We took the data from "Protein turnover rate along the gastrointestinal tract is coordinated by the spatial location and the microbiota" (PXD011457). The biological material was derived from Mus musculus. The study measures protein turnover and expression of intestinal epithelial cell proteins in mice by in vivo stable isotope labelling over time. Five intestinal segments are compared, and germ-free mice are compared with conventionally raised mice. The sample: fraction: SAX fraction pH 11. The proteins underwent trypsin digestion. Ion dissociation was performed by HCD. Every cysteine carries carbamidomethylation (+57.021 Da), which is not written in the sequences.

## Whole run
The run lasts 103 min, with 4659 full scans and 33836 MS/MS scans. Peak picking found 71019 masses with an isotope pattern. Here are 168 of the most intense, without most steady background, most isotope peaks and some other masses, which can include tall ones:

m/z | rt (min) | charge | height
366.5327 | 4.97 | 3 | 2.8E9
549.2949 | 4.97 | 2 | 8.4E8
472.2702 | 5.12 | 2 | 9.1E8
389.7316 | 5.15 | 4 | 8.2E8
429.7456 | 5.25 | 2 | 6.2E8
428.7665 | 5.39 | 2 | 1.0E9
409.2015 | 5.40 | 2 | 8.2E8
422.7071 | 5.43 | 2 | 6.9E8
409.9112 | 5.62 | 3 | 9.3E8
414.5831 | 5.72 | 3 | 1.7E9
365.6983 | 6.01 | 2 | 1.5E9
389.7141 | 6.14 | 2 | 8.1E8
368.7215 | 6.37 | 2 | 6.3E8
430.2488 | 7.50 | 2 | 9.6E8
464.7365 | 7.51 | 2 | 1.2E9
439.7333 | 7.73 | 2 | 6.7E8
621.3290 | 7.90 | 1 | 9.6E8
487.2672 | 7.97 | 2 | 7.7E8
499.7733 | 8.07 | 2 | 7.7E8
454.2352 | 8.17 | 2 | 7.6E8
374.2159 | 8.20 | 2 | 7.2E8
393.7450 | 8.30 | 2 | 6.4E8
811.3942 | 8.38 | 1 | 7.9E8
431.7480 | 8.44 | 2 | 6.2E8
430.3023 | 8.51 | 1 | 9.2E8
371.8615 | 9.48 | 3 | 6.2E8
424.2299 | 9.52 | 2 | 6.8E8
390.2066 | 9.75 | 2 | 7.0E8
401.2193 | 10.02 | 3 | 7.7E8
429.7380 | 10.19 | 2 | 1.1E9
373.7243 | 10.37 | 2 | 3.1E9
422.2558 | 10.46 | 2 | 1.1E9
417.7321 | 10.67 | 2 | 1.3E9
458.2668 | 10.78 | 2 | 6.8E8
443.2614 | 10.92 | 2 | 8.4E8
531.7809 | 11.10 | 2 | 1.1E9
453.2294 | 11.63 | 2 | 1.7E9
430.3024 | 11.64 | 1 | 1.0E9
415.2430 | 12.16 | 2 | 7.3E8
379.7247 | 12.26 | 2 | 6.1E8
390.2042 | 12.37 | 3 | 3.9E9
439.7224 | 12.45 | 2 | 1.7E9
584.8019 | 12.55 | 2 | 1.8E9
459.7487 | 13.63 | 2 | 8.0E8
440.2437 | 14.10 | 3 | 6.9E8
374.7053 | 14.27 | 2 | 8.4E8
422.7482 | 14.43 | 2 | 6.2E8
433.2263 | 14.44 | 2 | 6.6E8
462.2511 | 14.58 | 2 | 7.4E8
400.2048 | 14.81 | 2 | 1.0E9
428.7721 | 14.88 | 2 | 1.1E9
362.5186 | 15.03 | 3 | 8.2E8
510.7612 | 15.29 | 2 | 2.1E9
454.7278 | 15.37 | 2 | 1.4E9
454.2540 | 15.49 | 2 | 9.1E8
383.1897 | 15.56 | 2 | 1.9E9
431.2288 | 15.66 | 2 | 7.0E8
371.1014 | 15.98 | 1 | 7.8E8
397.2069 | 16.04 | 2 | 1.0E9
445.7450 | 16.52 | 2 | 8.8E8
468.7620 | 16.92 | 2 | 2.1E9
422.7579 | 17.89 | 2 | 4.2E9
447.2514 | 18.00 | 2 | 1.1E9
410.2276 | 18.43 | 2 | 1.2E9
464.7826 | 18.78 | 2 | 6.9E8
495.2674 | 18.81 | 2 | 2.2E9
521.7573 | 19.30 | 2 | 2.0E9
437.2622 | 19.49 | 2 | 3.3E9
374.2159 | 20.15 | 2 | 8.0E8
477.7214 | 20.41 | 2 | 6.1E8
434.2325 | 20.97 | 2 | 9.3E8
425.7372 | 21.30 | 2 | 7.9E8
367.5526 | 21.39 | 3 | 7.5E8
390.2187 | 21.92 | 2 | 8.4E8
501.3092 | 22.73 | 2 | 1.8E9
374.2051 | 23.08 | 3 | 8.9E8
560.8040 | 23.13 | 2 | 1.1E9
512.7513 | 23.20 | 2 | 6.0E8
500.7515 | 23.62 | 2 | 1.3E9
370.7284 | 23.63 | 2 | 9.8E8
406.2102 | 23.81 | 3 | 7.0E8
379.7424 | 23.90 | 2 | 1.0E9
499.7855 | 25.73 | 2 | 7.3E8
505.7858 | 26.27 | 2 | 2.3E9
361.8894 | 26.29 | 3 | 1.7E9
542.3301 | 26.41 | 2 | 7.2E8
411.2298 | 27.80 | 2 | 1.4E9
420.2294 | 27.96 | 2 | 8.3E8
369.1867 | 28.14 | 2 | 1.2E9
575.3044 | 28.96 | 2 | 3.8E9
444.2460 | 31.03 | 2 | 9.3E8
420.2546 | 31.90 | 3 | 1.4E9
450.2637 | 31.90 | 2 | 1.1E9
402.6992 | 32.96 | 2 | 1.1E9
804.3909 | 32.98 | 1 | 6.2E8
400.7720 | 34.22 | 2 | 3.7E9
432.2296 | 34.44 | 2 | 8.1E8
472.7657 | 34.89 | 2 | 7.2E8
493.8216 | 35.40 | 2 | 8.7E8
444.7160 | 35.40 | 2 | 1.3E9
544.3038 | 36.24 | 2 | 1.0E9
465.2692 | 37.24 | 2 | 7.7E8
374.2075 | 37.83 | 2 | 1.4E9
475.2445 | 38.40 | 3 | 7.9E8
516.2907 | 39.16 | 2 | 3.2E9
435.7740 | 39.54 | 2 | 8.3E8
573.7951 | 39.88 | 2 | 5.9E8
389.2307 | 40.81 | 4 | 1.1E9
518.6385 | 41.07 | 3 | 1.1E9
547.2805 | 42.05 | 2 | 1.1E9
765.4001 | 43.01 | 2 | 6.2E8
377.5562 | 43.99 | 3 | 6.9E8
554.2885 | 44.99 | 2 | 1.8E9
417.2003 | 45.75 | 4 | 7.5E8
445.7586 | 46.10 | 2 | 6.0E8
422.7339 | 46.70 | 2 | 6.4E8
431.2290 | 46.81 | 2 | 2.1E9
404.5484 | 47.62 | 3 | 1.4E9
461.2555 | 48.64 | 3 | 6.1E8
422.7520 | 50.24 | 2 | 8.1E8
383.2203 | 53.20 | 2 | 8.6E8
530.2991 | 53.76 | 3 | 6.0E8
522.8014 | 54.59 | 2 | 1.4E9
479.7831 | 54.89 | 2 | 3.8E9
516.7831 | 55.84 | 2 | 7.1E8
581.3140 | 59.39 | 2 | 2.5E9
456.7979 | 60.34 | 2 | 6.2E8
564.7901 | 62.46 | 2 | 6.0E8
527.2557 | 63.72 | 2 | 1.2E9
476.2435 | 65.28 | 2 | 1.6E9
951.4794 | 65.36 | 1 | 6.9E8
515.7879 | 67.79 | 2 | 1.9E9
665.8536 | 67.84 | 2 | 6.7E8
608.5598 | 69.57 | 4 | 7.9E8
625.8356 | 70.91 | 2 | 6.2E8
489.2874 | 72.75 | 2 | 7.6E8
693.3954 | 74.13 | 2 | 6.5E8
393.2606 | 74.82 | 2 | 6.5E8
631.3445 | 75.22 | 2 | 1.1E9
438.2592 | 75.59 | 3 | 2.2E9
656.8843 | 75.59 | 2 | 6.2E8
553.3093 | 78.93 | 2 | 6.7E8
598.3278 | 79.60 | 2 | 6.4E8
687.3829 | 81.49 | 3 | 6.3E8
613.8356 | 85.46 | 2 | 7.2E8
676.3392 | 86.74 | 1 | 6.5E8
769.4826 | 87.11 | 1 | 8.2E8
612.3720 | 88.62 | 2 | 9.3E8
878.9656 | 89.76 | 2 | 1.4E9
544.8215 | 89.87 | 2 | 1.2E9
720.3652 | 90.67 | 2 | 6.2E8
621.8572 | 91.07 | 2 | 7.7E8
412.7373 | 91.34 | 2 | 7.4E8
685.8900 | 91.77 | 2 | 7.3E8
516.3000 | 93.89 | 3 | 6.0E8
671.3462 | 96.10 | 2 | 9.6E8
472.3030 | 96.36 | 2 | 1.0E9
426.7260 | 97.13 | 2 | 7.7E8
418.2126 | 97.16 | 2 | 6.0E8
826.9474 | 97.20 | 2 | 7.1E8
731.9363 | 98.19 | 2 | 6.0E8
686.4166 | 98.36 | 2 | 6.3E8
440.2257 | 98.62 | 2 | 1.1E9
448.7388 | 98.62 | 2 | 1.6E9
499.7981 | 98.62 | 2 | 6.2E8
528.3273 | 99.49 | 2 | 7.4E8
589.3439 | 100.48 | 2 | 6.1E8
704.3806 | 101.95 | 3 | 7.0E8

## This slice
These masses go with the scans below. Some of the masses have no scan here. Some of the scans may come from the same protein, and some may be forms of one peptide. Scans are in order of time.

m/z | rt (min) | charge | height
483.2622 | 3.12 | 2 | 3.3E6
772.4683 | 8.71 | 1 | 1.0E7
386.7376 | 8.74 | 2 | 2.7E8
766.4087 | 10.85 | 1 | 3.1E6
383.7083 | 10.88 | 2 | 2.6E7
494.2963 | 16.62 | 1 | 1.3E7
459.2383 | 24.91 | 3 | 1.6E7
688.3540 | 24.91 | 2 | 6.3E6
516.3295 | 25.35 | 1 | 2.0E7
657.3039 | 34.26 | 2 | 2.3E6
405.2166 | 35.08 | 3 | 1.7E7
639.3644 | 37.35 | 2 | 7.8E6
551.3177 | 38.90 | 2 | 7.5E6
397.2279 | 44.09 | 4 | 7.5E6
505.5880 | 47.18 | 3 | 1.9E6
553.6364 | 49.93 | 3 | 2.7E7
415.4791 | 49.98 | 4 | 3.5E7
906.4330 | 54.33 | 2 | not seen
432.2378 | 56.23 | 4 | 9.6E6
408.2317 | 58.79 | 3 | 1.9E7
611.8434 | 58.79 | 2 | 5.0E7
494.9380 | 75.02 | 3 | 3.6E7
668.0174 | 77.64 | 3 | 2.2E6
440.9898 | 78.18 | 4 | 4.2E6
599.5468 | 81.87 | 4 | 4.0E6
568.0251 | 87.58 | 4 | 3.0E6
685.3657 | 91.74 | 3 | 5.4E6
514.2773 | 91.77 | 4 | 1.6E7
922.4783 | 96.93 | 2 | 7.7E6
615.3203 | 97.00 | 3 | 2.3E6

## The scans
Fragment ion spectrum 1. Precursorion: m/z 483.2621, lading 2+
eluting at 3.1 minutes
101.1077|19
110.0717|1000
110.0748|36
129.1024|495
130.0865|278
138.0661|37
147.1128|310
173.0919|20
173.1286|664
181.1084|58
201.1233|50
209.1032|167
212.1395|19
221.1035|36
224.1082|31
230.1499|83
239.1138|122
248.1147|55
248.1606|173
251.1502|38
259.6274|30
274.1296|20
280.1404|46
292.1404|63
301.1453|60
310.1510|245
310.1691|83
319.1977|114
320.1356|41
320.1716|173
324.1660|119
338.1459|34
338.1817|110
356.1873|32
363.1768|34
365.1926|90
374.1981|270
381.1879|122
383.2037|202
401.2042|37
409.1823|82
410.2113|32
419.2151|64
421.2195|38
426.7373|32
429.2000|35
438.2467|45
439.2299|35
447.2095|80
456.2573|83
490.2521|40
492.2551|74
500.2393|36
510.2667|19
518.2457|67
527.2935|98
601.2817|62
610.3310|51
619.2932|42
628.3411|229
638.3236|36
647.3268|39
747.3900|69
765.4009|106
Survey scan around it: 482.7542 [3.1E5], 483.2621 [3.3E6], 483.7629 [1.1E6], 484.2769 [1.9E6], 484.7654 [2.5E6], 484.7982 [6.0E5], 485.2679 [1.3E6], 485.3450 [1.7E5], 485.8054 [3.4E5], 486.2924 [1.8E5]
Best match: SLHTAHATK (99%)
Assigned peaks:
K immonium	101.1077
H immonium	110.0717
y1-18	129.1024
y1-17	130.0865
y1	147.1128
internal TA	173.0919
a2	173.1286
internal AH-28	181.1084
b2	201.1233
internal AH	209.1032
internal HT-18	221.1035
y2-18	230.1499
internal HT	239.1138
y2	248.1606
internal LH	251.1502
internal AHA	280.1404
internal HTA-18	292.1404
internal HTA	310.1510
y3	319.1977
b3-18	320.1716
b6^2	324.1660
b3	338.1817
y7-18^2	374.1981
internal TAHA	381.1879
y7^2	383.2037
b8-18^2	401.2042
b8^2	410.2113
b4-18	421.2195
y4-18	438.2467
b4	439.2299
internal HTAH	447.2095
y4	456.2573
b5-18	492.2551
b5	510.2667
y5	527.2935
y6-18	610.3310
y6	628.3411
b6	647.3268
y7-18	747.3900
y7	765.4009

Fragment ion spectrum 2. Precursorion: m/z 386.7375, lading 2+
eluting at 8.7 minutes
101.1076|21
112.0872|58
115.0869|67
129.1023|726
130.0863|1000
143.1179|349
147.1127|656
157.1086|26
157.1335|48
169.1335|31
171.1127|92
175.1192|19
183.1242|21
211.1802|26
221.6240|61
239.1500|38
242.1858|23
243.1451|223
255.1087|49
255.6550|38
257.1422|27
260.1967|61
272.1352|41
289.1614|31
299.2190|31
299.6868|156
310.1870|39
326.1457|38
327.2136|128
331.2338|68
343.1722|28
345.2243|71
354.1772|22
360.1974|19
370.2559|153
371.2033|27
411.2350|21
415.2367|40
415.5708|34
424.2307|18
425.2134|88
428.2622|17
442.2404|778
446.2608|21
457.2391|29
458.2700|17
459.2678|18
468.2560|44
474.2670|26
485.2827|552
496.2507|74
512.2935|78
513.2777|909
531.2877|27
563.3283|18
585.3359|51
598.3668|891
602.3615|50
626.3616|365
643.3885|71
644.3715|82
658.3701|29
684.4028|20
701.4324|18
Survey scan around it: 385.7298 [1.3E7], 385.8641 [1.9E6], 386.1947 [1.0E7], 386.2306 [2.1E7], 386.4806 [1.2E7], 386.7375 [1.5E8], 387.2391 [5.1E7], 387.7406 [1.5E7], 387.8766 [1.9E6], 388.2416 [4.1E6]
Best match: AVRDALK (99%)
Assigned peaks:
K immonium	101.1076
R-17 immonium	112.0872
y1-18	129.1023
y1-17	130.0863
a2	143.1179
y1	147.1127
b2	171.1127
b4^2	221.6240
y2-18	242.1858
b5^2	257.1422
y2	260.1967
internal RD	272.1352
a3	299.2190
b3-17	310.1870
b3	327.2136
y3	331.2338
internal RDA	343.1722
internal VRD	371.2033
b4-18	424.2307
b4-17	425.2134
b4	442.2404
y4	446.2608
a5	485.2827
b5-17	496.2507
b5	513.2777
y5-17	585.3359
a6	598.3668
y5	602.3615
b6	626.3616
y6-17	684.4028
y6	701.4324

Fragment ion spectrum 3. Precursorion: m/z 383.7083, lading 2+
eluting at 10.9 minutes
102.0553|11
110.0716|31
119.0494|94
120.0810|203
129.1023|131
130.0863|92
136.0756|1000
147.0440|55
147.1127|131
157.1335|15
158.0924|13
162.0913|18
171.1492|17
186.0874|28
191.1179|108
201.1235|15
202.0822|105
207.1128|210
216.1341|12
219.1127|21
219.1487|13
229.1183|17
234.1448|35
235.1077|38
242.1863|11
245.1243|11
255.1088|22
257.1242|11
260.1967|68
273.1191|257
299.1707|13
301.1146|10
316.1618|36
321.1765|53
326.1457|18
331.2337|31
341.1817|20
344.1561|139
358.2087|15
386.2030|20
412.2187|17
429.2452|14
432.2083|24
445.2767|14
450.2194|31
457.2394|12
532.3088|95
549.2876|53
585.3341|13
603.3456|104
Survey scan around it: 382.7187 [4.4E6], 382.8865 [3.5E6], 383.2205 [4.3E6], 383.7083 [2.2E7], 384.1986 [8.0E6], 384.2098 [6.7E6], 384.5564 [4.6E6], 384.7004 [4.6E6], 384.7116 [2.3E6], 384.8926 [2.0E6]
Best match: YASNAIK (99%)
Assigned peaks:
y1-18	129.1023
y1-17	130.0863
Y immonium	136.0756
y1	147.1127
internal NA-28	158.0924
internal NA	186.0874
internal SN	202.0822
a2	207.1128
b2	235.1077
y2-18	242.1863
internal ASN-18	255.1088
y2	260.1967
internal ASN	273.1191
internal NAI	299.1707
y3	331.2337
internal ASNA	344.1561
internal SNAI	386.2030
y4	445.2767
y5	532.3088
y6-18	585.3341
y6	603.3456

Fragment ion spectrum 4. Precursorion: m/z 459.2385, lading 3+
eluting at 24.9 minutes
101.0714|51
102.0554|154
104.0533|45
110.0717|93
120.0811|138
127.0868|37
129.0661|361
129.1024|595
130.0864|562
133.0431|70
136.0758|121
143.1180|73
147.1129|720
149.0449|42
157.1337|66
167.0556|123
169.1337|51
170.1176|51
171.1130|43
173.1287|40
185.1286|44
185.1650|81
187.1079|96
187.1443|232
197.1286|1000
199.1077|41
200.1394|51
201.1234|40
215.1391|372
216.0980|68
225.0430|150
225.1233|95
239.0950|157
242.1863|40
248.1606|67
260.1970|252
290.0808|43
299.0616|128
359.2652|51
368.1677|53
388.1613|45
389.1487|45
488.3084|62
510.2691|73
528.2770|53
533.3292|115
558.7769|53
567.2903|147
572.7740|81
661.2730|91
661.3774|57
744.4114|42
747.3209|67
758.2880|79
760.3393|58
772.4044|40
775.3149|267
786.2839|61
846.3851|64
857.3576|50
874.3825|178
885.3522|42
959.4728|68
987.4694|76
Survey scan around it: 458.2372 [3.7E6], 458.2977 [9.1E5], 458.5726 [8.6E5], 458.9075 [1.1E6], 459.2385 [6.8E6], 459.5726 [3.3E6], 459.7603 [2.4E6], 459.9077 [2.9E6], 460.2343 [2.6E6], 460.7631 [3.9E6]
Best match: EINNRTCEVIK (99%)
Assigned peaks:
a1	102.0554
y1-18	129.1024
y1-17	130.0864
C(cam) immonium	133.0431
y1	147.1129
a2	215.1391
b2-18	225.1233
y2-18	242.1863
y2	260.1970
y3	359.2652
internal CEV	389.1487
y4	488.3084
y8^2	510.2691
y9-17^2	558.7769
y9^2	567.2903

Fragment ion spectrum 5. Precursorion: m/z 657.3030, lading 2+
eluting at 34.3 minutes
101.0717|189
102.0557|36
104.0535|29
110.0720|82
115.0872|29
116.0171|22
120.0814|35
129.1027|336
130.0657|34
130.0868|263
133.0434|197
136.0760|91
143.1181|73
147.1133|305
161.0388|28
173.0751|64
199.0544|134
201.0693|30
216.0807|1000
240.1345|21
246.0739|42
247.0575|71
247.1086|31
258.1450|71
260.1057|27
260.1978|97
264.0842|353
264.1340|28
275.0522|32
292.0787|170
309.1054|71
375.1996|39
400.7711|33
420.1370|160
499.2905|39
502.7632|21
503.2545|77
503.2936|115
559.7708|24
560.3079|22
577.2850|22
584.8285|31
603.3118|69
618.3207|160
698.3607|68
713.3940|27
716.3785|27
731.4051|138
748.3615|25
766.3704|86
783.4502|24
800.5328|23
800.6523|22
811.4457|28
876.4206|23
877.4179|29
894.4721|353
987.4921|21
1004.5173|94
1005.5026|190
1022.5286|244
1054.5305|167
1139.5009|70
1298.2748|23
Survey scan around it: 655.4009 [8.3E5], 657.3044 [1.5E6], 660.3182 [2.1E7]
Best match: CMQYLDRAEK (99%)
Assigned peaks:
Q immonium	101.0717
E immonium	102.0557
M immonium	104.0535
y1-18	129.1027
y1-17	130.0868
a1	133.0434
Y immonium	136.0760
y1	147.1133
y2-18	258.1450
internal MQ	260.1057
a2	264.0842
b2	292.0787
b3	420.1370
y8-18^2	502.7632
y8-17^2	503.2545
y4	503.2936
y9^2	577.2850
y5	618.3207
y6-18	713.3940
y6	731.4051
y7	894.4721
y8-18	1004.5173
y8-17	1005.5026
y8	1022.5286

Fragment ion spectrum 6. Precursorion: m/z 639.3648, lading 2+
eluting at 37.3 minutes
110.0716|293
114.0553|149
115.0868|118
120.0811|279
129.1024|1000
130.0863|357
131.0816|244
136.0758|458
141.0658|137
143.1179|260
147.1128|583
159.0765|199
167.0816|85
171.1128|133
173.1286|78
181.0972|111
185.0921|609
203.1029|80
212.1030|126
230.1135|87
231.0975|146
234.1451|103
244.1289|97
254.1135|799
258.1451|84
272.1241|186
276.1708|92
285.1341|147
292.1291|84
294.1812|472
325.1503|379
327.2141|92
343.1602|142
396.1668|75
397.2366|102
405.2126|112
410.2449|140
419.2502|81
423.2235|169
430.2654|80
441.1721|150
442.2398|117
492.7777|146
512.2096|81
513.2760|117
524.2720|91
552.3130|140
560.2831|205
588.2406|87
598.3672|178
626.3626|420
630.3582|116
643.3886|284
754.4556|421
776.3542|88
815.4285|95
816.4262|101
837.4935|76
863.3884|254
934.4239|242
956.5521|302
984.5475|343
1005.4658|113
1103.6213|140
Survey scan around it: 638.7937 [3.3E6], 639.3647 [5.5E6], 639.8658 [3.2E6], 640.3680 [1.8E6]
Compared with scan 2, this peptide measures about 505.25 Da heavier. Recurring here: that scan's b2, b3, b4, b5, b6 and y1.
Best match: AVRDALKTEFK (99%)
Assigned peaks:
F immonium	120.0811
y1-18	129.1024
y1-17	130.0863
a2	143.1179
y1	147.1128
b2	171.1128
y2-18	276.1708
y2	294.1812
b3	327.2141
y3-18	405.2126
b8-18^2	419.2502
y3	423.2235
b4	442.2398
b9^2	492.7777
b5	513.2760
y4	524.2720
a6	598.3672
b6	626.3626
prec-18^2	630.3582
b7	754.4556
b8-18	837.4935
a9	956.5521
b9	984.5475

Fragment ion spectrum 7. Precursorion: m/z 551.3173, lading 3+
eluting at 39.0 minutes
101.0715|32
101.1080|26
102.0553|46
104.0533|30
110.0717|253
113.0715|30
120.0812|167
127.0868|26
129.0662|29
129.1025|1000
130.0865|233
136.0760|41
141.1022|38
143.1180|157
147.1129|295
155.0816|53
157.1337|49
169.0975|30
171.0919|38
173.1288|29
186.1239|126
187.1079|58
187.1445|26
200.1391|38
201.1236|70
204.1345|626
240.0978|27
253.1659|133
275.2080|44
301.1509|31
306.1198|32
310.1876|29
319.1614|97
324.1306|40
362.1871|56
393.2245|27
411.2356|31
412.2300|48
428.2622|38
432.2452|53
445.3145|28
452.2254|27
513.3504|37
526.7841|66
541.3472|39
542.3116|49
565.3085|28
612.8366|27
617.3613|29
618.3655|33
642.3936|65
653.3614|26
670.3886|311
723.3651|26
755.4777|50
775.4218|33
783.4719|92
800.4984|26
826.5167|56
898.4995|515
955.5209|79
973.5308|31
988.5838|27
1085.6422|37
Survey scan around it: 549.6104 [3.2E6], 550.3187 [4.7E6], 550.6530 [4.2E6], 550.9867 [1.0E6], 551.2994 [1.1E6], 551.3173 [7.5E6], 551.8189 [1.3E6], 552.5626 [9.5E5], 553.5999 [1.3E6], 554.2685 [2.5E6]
Best match: not identified

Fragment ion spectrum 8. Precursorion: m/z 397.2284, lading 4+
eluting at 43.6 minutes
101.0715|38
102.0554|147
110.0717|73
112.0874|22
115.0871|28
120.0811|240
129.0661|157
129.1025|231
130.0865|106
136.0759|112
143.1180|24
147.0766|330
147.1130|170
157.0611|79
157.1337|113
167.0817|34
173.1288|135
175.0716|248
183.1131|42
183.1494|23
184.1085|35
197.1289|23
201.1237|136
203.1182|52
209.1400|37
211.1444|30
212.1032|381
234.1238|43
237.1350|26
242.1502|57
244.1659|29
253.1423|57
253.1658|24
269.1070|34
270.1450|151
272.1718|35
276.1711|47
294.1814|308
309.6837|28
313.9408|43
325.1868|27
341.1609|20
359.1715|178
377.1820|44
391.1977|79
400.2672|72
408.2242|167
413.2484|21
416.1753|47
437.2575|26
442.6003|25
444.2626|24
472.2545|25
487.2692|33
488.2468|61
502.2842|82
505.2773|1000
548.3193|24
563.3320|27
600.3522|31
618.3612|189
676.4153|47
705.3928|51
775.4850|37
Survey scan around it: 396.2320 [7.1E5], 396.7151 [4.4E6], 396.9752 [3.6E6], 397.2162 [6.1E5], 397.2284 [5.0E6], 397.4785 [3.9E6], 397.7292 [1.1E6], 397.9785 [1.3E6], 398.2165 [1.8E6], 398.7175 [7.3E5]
Best match: no peptide assigned

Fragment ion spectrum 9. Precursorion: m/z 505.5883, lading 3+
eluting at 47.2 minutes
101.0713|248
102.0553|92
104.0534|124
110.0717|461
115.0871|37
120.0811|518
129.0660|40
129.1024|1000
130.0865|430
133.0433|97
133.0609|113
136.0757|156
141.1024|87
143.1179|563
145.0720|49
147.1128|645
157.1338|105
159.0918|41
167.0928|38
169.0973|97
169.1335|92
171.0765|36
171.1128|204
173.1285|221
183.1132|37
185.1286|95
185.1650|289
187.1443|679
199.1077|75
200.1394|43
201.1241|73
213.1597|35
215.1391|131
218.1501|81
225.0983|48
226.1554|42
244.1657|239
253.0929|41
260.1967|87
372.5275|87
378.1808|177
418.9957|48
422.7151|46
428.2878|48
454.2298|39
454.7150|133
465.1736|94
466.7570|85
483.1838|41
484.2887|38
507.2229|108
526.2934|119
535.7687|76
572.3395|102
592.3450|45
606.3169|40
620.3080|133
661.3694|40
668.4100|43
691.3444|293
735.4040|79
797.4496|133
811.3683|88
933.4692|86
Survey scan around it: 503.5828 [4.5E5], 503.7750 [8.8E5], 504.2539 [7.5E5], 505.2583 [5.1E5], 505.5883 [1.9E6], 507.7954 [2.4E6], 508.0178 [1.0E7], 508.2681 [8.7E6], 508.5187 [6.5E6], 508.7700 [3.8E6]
Best match: TLETHDVVIECAK (99%)
Assigned peaks:
E immonium	102.0553
H immonium	110.0717
y1-18	129.1024
y1-17	130.0865
C(cam) immonium	133.0433
y1	147.1128
a2	187.1443
y2-18	200.1394
y2-17	201.1241
b2	215.1391
y2	218.1501
y3	378.1808
internal ETHD	483.1838
y4	507.2229
y9^2	535.7687
y5	620.3080
y8	933.4692

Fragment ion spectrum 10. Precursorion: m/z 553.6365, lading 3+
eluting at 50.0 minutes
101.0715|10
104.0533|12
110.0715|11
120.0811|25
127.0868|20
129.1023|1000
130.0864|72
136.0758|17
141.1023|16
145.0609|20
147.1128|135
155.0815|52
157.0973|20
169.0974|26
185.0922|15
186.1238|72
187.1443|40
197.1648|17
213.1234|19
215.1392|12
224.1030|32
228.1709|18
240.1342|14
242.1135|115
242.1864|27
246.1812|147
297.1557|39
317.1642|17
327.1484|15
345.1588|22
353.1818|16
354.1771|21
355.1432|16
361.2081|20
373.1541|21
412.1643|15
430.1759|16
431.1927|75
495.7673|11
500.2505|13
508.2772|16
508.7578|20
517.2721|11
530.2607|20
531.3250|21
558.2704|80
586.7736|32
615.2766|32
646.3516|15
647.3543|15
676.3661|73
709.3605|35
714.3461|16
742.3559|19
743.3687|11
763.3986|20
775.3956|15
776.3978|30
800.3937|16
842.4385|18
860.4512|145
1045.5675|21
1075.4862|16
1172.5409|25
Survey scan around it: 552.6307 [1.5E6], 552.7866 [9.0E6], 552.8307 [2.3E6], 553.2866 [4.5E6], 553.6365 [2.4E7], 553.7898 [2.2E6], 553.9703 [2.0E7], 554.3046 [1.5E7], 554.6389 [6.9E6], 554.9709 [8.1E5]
Best match: IKPGSMGKPSPAFDVK (99%)
Assigned peaks:
M immonium	104.0533
F immonium	120.0811
y1-18	129.1023
y1-17	130.0864
y1	147.1128
internal PGS-18	224.1030
y2-18	228.1709
internal PGS	242.1135
b2	242.1864
y2	246.1812
internal MGK	317.1642
internal PSPA	353.1818
y3	361.2081
internal PGSM	373.1541
internal PGSMG	430.1759
internal PAFD	431.1927
internal PSPAF	500.2505
y4	508.2772
internal PAFDV	530.2607
internal PGSMGK	558.2704
internal PSPAFD	615.2766
y6	676.3661
y14^2	709.3605
y7	763.3986
y8-18	842.4385
y8	860.4512
y10	1045.5675

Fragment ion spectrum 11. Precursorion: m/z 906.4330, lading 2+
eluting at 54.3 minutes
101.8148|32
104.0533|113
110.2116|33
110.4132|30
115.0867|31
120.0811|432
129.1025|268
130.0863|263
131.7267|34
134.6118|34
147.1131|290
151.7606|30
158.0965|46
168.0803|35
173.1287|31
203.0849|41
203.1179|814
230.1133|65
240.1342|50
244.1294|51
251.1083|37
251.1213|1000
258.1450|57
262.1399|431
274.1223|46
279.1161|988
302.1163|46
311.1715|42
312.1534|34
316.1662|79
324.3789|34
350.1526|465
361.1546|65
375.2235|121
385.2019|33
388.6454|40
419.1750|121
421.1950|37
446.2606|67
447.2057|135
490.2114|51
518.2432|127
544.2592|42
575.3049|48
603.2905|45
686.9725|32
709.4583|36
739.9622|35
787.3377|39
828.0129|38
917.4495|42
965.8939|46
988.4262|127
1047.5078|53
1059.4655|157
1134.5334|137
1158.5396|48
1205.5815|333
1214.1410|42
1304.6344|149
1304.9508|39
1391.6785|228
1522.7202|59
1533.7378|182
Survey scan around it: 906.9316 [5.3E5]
Best match: FMAASVASSNRDEALDK (99%)
Assigned peaks:
M immonium	104.0533
F immonium	120.0811
y1-18	129.1025
y1-17	130.0863
y1	147.1131
internal MA	203.0849
internal AAS	230.1133
internal ASV-18	240.1342
y2-18	244.1294
a2	251.1213
internal ASV	258.1450
y2	262.1399
internal MAA	274.1223
b2	279.1161
b3	350.1526
internal MAAS	361.1546
y3	375.2235
b4	421.1950
y4	446.2606
b5-18	490.2114
y5	575.3049
y11^2	603.2905
y9	1047.5078
y10	1134.5334
y11	1205.5815
y12	1304.6344
y13	1391.6785
y15	1533.7378

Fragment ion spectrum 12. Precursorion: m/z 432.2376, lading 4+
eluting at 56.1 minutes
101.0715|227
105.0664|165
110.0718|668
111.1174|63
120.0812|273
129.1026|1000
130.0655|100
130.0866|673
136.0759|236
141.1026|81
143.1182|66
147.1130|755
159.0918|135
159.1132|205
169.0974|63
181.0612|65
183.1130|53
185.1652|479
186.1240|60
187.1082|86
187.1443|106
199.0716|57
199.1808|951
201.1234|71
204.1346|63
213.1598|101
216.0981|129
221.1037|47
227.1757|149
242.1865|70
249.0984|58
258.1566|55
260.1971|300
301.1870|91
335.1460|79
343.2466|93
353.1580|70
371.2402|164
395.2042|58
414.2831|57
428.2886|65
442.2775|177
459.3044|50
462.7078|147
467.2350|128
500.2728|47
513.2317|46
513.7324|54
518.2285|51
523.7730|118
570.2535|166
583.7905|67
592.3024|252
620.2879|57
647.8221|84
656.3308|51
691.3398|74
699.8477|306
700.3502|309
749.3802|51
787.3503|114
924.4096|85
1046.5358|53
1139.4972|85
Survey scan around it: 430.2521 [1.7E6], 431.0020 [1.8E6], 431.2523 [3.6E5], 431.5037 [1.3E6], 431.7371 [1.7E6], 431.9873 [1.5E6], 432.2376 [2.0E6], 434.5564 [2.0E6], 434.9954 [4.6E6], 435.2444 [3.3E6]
Best match: LIVSQHSREGWGNLK as its M+2 isotope (99%)
Assigned peaks:
Q immonium	101.0715
H immonium	110.0718
y1-18	129.1026
y1-17	130.0866
y1	147.1130
W immonium	159.0918
internal VS-28	159.1132
internal VS-18	169.0974
internal IV-28	185.1652
internal VS	187.1082
a2	199.1808
internal IV	213.1598
internal SQ	216.0981
b2	227.1757
y2-18	242.1865
y2	260.1971
internal SQH-18	335.1460
internal SQH	353.1580
y10^3	395.2042
y9^2	523.7730
y10-17^2	583.7905
y10^2	592.3024
y11-17^2	647.8221
y11^2	656.3308
y12-17^2	691.3398
y12^2	699.8477
y12^2+i	700.3502
y13^2	749.3802
y9	1046.5358

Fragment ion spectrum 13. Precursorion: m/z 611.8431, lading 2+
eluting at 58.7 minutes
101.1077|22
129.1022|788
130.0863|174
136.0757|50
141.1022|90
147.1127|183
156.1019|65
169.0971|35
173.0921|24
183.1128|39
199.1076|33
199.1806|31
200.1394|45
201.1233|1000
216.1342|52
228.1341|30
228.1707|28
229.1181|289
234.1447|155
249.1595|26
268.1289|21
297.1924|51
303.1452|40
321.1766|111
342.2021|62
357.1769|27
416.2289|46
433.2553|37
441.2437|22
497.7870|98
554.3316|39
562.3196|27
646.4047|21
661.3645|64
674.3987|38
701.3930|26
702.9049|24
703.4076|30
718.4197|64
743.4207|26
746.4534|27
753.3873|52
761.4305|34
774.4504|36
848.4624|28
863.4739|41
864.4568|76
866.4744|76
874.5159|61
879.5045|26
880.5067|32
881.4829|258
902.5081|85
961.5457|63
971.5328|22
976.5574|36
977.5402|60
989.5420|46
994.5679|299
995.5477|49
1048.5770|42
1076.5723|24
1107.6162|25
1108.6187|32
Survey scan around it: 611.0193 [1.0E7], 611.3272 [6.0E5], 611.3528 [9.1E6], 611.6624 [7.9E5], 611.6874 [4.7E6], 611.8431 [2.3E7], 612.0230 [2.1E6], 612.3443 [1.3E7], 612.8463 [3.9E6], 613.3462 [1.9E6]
Best match: DILYRLQSSK (99%)
Assigned peaks:
K immonium	101.1077
y1-18	129.1022
y1-17	130.0863
Y immonium	136.0757
y1	147.1127
a2	201.1233
y2-18	216.1342
b2	229.1181
y2	234.1447
y3	321.1766
b3	342.2021
internal LYR	433.2553
y7^2	441.2437
y8^2	497.7870
y9^2	554.3316
y5	562.3196
b5	661.3645
y6-17	701.3930
y6	718.4197
a6	746.4534
b6	774.4504
y7-18	863.4739
y7-17	864.4568
a7	874.5159
y7	881.4829
b7	902.5081
a8	961.5457
b8-18	971.5328
y8-18	976.5574
y8-17	977.5402
b8	989.5420
y8	994.5679
a9	1048.5770
b9	1076.5723

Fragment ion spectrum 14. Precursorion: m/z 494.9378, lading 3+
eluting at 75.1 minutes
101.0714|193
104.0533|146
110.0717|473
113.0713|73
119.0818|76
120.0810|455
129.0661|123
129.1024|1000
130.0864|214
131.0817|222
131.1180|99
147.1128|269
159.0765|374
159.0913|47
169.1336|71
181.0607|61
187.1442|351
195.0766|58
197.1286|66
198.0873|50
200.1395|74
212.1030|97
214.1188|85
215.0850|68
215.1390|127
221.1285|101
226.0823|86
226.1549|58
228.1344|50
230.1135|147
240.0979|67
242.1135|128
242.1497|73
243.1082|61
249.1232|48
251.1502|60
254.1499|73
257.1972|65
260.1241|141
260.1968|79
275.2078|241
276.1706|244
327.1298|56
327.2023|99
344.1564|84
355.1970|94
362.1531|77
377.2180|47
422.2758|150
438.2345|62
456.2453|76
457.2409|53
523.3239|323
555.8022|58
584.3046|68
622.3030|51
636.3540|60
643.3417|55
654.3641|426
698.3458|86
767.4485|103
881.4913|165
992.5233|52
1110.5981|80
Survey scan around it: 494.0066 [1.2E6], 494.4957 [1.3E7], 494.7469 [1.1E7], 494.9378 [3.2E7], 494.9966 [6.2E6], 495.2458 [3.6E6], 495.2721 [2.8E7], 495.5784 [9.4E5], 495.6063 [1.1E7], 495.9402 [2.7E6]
Best match: TGTLTQNIMTFKK (99%)
Assigned peaks:
Q immonium	101.0714
M immonium	104.0533
F immonium	120.0810
y1-18	129.1024
y1-17	130.0864
a2	131.0817
y1	147.1128
b2	159.0765
internal TL-28	187.1442
internal TL-18	197.1286
internal NI-28	200.1395
internal TQ-18	212.1030
internal TL	215.1390
internal TF-28	221.1285
internal NI	228.1344
internal TQ	230.1135
b3-18	242.1135
internal QN	243.1082
internal TF	249.1232
y2-18	257.1972
b3	260.1241
y2	275.2078
internal FK	276.1706
internal TQN	344.1564
b4-18	355.1970
internal TFK	377.2180
y3	422.2758
b5-18	456.2453
internal LTQN	457.2409
y4	523.3239
y9^2	555.8022
b6-18	584.3046
y5-18	636.3540
y5	654.3641
b7-18	698.3458
y6	767.4485
y7	881.4913
y8-17	992.5233
y9	1110.5981

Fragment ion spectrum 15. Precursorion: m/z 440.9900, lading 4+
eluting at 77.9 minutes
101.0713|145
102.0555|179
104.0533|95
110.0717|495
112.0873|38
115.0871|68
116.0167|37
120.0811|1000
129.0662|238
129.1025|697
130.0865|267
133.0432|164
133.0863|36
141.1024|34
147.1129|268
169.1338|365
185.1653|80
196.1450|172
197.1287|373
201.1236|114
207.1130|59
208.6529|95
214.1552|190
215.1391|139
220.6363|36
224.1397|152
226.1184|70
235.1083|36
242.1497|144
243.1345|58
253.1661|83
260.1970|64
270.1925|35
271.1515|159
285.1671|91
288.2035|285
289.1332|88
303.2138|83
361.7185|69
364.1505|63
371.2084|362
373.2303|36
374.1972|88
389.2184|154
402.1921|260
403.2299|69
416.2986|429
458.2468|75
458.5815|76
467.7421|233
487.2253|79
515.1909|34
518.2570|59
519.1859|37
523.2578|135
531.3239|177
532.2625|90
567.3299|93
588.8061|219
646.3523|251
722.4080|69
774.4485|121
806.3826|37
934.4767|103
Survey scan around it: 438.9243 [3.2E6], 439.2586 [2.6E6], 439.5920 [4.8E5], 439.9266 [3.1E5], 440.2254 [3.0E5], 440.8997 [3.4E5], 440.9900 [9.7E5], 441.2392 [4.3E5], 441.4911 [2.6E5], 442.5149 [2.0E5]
Best match: QIFPVLECKDDLRK (99%)
Assigned peaks:
a1	101.0713
E immonium	102.0555
R-17 immonium	112.0873
F immonium	120.0811
y1-18	129.1025
y1-17	130.0865
C(cam) immonium	133.0432
y1	147.1129
internal PV-28	169.1338
internal PV	197.1287
y3^2	208.6529
a2	214.1552
internal LE-28	215.1391
b2-18	224.1397
b2	242.1497
internal LE	243.1345
internal LR	270.1925
internal CK	289.1332
y2	303.2138
b3-18	371.2084
b3	389.2184
y3	416.2986
y11^3	458.2468
y11^3+i	458.5815
y7^2	467.7421
internal CKDD	519.1859
y8-18^2	523.2578
y4	531.3239
y8^2	532.2625
b5-18	567.3299
y9^2	588.8061
y5	646.3523
y6	774.4485
y7	934.4767

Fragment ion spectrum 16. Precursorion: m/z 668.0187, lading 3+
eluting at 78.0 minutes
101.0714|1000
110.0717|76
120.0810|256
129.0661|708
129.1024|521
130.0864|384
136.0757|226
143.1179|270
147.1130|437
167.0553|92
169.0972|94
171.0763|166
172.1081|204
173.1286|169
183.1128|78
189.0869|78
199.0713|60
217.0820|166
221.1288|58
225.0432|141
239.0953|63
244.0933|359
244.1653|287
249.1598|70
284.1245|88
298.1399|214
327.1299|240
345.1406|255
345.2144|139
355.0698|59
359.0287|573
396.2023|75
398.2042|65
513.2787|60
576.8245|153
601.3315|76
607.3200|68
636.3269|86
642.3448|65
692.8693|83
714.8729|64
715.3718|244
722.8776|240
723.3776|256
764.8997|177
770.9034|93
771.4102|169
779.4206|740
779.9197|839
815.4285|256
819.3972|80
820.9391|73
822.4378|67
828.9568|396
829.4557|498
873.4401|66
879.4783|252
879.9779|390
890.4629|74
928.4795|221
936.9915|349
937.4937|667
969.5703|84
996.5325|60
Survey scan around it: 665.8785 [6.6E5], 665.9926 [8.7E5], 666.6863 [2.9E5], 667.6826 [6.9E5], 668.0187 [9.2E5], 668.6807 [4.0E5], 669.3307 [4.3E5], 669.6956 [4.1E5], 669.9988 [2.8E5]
Best match: GADTVIYERLHRMNPTK as its M+1 isotope (99%)
Assigned peaks:
a2	101.0714
H immonium	110.0717
b2	129.0661
y1-18	129.1024
y1-17	130.0864
Y immonium	136.0757
y1	147.1130
internal DT-28	189.0869
internal DT-18	199.0713
internal DT	217.0820
y4-18^2	221.1288
b3	244.0933
b4-18	327.1299
b4	345.1406
y3	345.2144
y9^2	576.8245
y11^2	722.8776
y11^2+i	723.3776
y12-17^2	770.9034
y12-17^2+i	771.4102
y12^2	779.4206
y12^2+i	779.9197
y13^2	828.9568
y13^2+i	829.4557
y14^2	879.4783
y14^2+i	879.9779
y15-17^2	928.4795
y15^2	936.9915
y15^2+i	937.4937
y8	996.5325

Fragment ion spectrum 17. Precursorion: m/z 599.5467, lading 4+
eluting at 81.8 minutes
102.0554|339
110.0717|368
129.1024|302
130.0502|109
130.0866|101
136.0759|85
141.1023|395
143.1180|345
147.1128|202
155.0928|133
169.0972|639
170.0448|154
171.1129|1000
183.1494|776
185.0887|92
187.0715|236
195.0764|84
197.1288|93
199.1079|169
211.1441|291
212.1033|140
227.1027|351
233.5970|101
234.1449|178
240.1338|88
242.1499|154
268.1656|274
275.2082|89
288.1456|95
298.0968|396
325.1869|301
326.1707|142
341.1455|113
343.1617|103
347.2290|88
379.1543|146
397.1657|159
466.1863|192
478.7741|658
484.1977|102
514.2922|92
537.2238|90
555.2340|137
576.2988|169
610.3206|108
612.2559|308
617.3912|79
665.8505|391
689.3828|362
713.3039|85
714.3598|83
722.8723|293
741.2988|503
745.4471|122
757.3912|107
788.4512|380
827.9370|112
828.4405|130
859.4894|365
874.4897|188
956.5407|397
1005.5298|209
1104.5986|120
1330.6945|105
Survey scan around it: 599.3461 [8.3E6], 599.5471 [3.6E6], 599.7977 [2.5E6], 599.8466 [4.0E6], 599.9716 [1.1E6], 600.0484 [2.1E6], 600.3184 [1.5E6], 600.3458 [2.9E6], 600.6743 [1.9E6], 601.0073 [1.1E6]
Best match: HCVSAGEPINPEVMEQWRKK (99%)
Assigned peaks:
E immonium	102.0554
H immonium	110.0717
y1-18	129.1024
y1-17	130.0866
y1	147.1128
b4-18^2	233.5970
y2	275.2082
b2	298.0968
internal PIN	325.1869
internal PEV	326.1707
internal NPE	341.1455
b3-18	379.1543
b3	397.1657
b4-18	466.1863
b4	484.1977
b5-18	537.2238
b5	555.2340
b6	612.2559
y4	617.3912
y10^2	665.8505
a7	713.3039
y11-17^2	714.3598
y11^2	722.8723
b7	741.2988
y5	745.4471
y13^2	827.9370
y13^2+i	828.4405
y6	874.4897
y7	1005.5298
y8	1104.5986
y10	1330.6945

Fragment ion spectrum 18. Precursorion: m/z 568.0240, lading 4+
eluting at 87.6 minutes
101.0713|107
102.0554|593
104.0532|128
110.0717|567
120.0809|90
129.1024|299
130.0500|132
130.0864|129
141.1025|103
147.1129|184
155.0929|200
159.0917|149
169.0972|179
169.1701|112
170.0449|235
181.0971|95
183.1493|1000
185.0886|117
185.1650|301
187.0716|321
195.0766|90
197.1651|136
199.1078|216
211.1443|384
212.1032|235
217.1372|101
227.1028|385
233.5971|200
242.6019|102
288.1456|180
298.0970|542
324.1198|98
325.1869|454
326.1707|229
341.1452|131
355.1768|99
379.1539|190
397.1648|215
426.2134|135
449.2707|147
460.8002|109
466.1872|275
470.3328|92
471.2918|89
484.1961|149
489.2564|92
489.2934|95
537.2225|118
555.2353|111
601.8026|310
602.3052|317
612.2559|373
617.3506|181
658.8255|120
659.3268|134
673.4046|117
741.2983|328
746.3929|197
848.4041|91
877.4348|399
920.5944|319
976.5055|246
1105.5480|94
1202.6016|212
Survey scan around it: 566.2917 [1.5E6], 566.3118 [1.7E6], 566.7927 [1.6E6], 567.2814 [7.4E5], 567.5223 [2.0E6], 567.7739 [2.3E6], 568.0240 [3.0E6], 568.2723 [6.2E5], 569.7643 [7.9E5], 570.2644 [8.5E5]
Best match: HCVSAGEPINPEVMEQWRK as its M+2 isotope (99%)
Assigned peaks:
Q immonium	101.0713
E immonium	102.0554
M immonium	104.0532
H immonium	110.0717
y1-18	129.1024
y1-17	130.0864
y1	147.1129
W immonium	159.0917
internal PI-28	183.1493
internal GE	187.0716
internal EP-28	199.1078
internal PI	211.1443
internal NP	212.1032
internal EP	227.1028
b4-18^2	233.5971
b4^2	242.6019
b2	298.0970
internal PIN	325.1869
y7^3	326.1707
internal NPE	341.1452
b3-18	379.1539
b3	397.1648
b4-18	466.1872
b4	484.1961
y3	489.2934
b5-18	537.2225
b5	555.2353
y9^2	601.8026
y9^2+i	602.3052
b6	612.2559
y4	617.3506
y10^2	658.8255
y10^2+i	659.3268
b7	741.2983
y5	746.3929
y14-17^2	848.4041
y6	877.4348
y7	976.5055
y8	1105.5480
y9	1202.6016

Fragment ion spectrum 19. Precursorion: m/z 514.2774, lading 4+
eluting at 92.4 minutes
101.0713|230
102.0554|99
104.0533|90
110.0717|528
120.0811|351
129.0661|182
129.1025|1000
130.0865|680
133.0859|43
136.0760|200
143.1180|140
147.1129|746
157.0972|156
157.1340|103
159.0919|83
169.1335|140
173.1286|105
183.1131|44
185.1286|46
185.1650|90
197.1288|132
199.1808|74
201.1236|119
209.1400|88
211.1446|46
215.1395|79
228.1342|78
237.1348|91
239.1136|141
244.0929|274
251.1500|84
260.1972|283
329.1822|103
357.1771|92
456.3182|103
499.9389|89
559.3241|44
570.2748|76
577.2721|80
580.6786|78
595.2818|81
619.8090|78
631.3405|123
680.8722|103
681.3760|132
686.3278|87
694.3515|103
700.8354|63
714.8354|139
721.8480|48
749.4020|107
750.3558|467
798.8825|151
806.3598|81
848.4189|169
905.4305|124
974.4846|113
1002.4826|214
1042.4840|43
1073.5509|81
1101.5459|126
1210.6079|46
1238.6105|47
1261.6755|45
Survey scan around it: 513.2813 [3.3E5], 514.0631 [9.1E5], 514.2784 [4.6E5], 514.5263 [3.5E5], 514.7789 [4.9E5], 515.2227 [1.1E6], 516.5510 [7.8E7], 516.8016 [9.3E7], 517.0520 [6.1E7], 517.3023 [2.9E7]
Best match: VGADLTHVFCAREAAPVIK (99%)
Assigned peaks:
internal GA-28	101.0713
E immonium	102.0554
H immonium	110.0717
F immonium	120.0811
internal GA	129.0661
a2	129.1025
y1-17	130.0865
y1	147.1129
b2	157.0972
internal PV-28	169.1335
internal PV	197.1288
internal HV-28	209.1400
internal LT	215.1395
b3	228.1342
internal HV	237.1348
internal TH	239.1136
internal GAD	244.0929
y2	260.1972
internal GADL	357.1771
y4	456.3182
y13^3	499.9389
b11-18^2	577.2721
y11^2	631.3405
y12^2	680.8722
y12^2+i	681.3760
b7	694.3515
y13^2	749.4020
b16^2	848.4189
y11	1261.6755

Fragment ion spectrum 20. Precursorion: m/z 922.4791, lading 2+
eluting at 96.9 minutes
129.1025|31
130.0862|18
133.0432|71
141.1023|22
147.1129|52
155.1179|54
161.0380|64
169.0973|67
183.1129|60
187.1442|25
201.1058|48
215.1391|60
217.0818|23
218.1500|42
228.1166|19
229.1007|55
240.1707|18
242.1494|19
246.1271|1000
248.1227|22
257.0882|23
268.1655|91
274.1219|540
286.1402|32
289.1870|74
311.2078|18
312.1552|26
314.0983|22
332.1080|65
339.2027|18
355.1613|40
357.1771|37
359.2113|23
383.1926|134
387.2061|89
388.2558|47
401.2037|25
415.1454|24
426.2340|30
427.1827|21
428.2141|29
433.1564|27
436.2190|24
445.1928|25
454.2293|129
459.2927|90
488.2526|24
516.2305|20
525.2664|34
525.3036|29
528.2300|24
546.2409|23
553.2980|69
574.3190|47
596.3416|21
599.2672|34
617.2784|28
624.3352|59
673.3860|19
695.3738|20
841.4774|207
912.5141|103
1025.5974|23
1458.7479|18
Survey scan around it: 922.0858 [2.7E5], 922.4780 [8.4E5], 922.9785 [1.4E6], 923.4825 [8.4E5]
Best match: CIITDDTLAPAVDAVAAK (99%)
Assigned peaks:
y1-18	129.1025
y1-17	130.0862
a1	133.0432
internal AP-28	141.1023
y1	147.1129
internal AP	169.0973
internal IT-28	187.1442
internal IT	215.1391
internal TD	217.0818
y2	218.1500
internal AVA	242.1494
a2	246.1271
internal PAV	268.1655
b2	274.1219
internal AVD	286.1402
y3	289.1870
internal TDD-18	314.0983
internal TDD	332.1080
internal APAV	339.2027
internal AVDA	357.1771
a3	359.2113
internal PAVD	383.1926
b3	387.2061
y4	388.2558
internal DTLA	401.2037
internal TDDT	433.1564
internal ITDD	445.1928
internal PAVDA	454.2293
y5	459.2927
b4	488.2526
internal PAVDAV	553.2980
y6	574.3190
y7	673.3860
y9	841.4774
y10	912.5141
y11	1025.5974

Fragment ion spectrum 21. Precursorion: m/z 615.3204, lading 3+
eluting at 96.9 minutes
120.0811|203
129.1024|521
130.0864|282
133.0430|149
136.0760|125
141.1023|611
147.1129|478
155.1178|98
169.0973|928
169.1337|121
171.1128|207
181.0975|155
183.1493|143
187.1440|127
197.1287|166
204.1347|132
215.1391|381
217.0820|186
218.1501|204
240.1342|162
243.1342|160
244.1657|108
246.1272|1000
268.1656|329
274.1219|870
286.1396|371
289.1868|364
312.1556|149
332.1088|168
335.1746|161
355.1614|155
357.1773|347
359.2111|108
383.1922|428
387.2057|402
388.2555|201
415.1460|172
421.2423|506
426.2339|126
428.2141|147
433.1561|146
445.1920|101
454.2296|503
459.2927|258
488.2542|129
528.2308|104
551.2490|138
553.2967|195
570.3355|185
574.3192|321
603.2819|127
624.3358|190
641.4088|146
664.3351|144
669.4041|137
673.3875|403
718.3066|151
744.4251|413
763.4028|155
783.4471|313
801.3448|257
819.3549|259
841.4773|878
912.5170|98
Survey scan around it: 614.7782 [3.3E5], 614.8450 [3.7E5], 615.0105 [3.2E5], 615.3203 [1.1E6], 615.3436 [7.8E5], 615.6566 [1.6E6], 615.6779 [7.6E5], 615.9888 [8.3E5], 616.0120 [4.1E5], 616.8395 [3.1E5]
Same neutral mass as scan 20, in a different charge state and at about the same time. The peaks in common include that scan's y2, y3, y4, y5, y6, y7, y9 and y10.
Best match: CIITDDTLAPAVDAVAAK (99%)
Assigned peaks:
y1-18	129.1024
y1-17	130.0864
a1	133.0430
internal AP-28	141.1023
y1	147.1129
internal AP	169.0973
internal AV	171.1128
internal IT-28	187.1440
internal IT-18	197.1287
internal IT	215.1391
internal TD	217.0820
y2	218.1501
internal APA	240.1342
a2	246.1272
internal PAV	268.1656
b2	274.1219
internal AVD	286.1396
y3	289.1868
internal TDD	332.1088
internal AVDA	357.1773
a3	359.2111
internal PAVD	383.1922
b3	387.2057
y4	388.2555
y9^2	421.2423
internal TDDT	433.1561
internal ITDD	445.1920
internal PAVDA	454.2296
y5	459.2927
b4	488.2542
internal PAVDAV	553.2967
y6	574.3192
b5	603.2819
y7	673.3875
b6	718.3066
y8	744.4251
b7-18	801.3448
b7	819.3549
y9	841.4773
y10	912.5170

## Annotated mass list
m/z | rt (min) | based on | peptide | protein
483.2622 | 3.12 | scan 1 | SLHTAHATK | Naxd
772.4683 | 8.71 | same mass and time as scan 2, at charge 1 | AVRDALK | Atp5f1e
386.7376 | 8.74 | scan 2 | AVRDALK | Atp5f1e
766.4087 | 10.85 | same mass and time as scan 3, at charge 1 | YASNAIK | Atp8b1
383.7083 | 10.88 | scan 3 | YASNAIK | Atp8b1
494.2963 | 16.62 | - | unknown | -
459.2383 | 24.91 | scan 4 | EINNRTCEVIK | Atp8b1
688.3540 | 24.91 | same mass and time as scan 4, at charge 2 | EINNRTCEVIK | Atp8b1
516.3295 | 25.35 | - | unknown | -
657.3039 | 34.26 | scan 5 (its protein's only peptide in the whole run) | CMQYLDRAEK | Vps4a (rests on one peptide)
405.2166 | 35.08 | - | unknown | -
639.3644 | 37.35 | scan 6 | AVRDALKTEFK | Atp5f1e
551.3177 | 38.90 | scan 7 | unknown | -
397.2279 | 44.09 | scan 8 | unknown | -
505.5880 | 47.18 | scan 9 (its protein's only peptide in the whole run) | TLETHDVVIECAK | Tsc1 (rests on one peptide)
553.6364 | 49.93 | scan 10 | IKPGSMGKPSPAFDVK | Acsm3
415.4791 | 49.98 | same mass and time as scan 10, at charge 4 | IKPGSMGKPSPAFDVK | Acsm3
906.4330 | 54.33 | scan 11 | FMAASVASSNRDEALDK | Atp8b1
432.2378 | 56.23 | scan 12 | LIVSQHSREGWGNLK as its M+2 isotope | Acsm3
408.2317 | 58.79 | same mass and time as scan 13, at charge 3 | DILYRLQSSK | Acsm3
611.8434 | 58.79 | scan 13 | DILYRLQSSK | Acsm3
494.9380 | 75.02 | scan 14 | TGTLTQNIMTFKK | Atp8b1 (or a close relative)
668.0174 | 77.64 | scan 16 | GADTVIYERLHRMNPTK as its M+1 isotope | Atp8b1
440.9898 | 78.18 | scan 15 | QIFPVLECKDDLRK | Supv3l1
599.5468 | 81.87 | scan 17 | HCVSAGEPINPEVMEQWRKK | Acsm3
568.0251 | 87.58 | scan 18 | HCVSAGEPINPEVMEQWRK as its M+2 isotope | Acsm3
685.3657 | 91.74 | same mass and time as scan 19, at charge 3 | VGADLTHVFCAREAAPVIK | Naxd
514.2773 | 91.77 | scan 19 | VGADLTHVFCAREAAPVIK | Naxd
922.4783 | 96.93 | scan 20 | CIITDDTLAPAVDAVAAK | Acsm3
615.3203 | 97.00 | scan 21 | CIITDDTLAPAVDAVAAK | Acsm3

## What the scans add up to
- Scans 1 and 19: 2 peptides of ATP-dependent (S)-NAD(P)H-hydrate dehydratase (Naxd, Q9CZ42). These scans cover residues 36-44 and 95-113 of its 343 residues.
- Scans 2 and 6: 2 peptides of ATP synthase F(1) complex subunit epsilon, mitochondrial (Atp5f1e, P56382). These scans cover residues 22-32 of its 52 residues.
- Scans 3, 4, 11, 14 and 16: 5 peptides of Phospholipid-transporting ATPase IC (Atp8b1, Q148W0). These scans cover residues 92-98, 172-182, 456-468, 620-636 and 673-689 of its 1251 residues. 1 of the peptides could also come from a close relative.
- Scans 10, 12, 13, 17, 18, 20 and 21: 6 peptides of Acyl-coenzyme A synthetase ACSM3, mitochondrial (Acsm3, Q3UNX5). These scans cover residues 152-161, 164-181, 189-203, 342-361 and 387-402 of its 580 residues.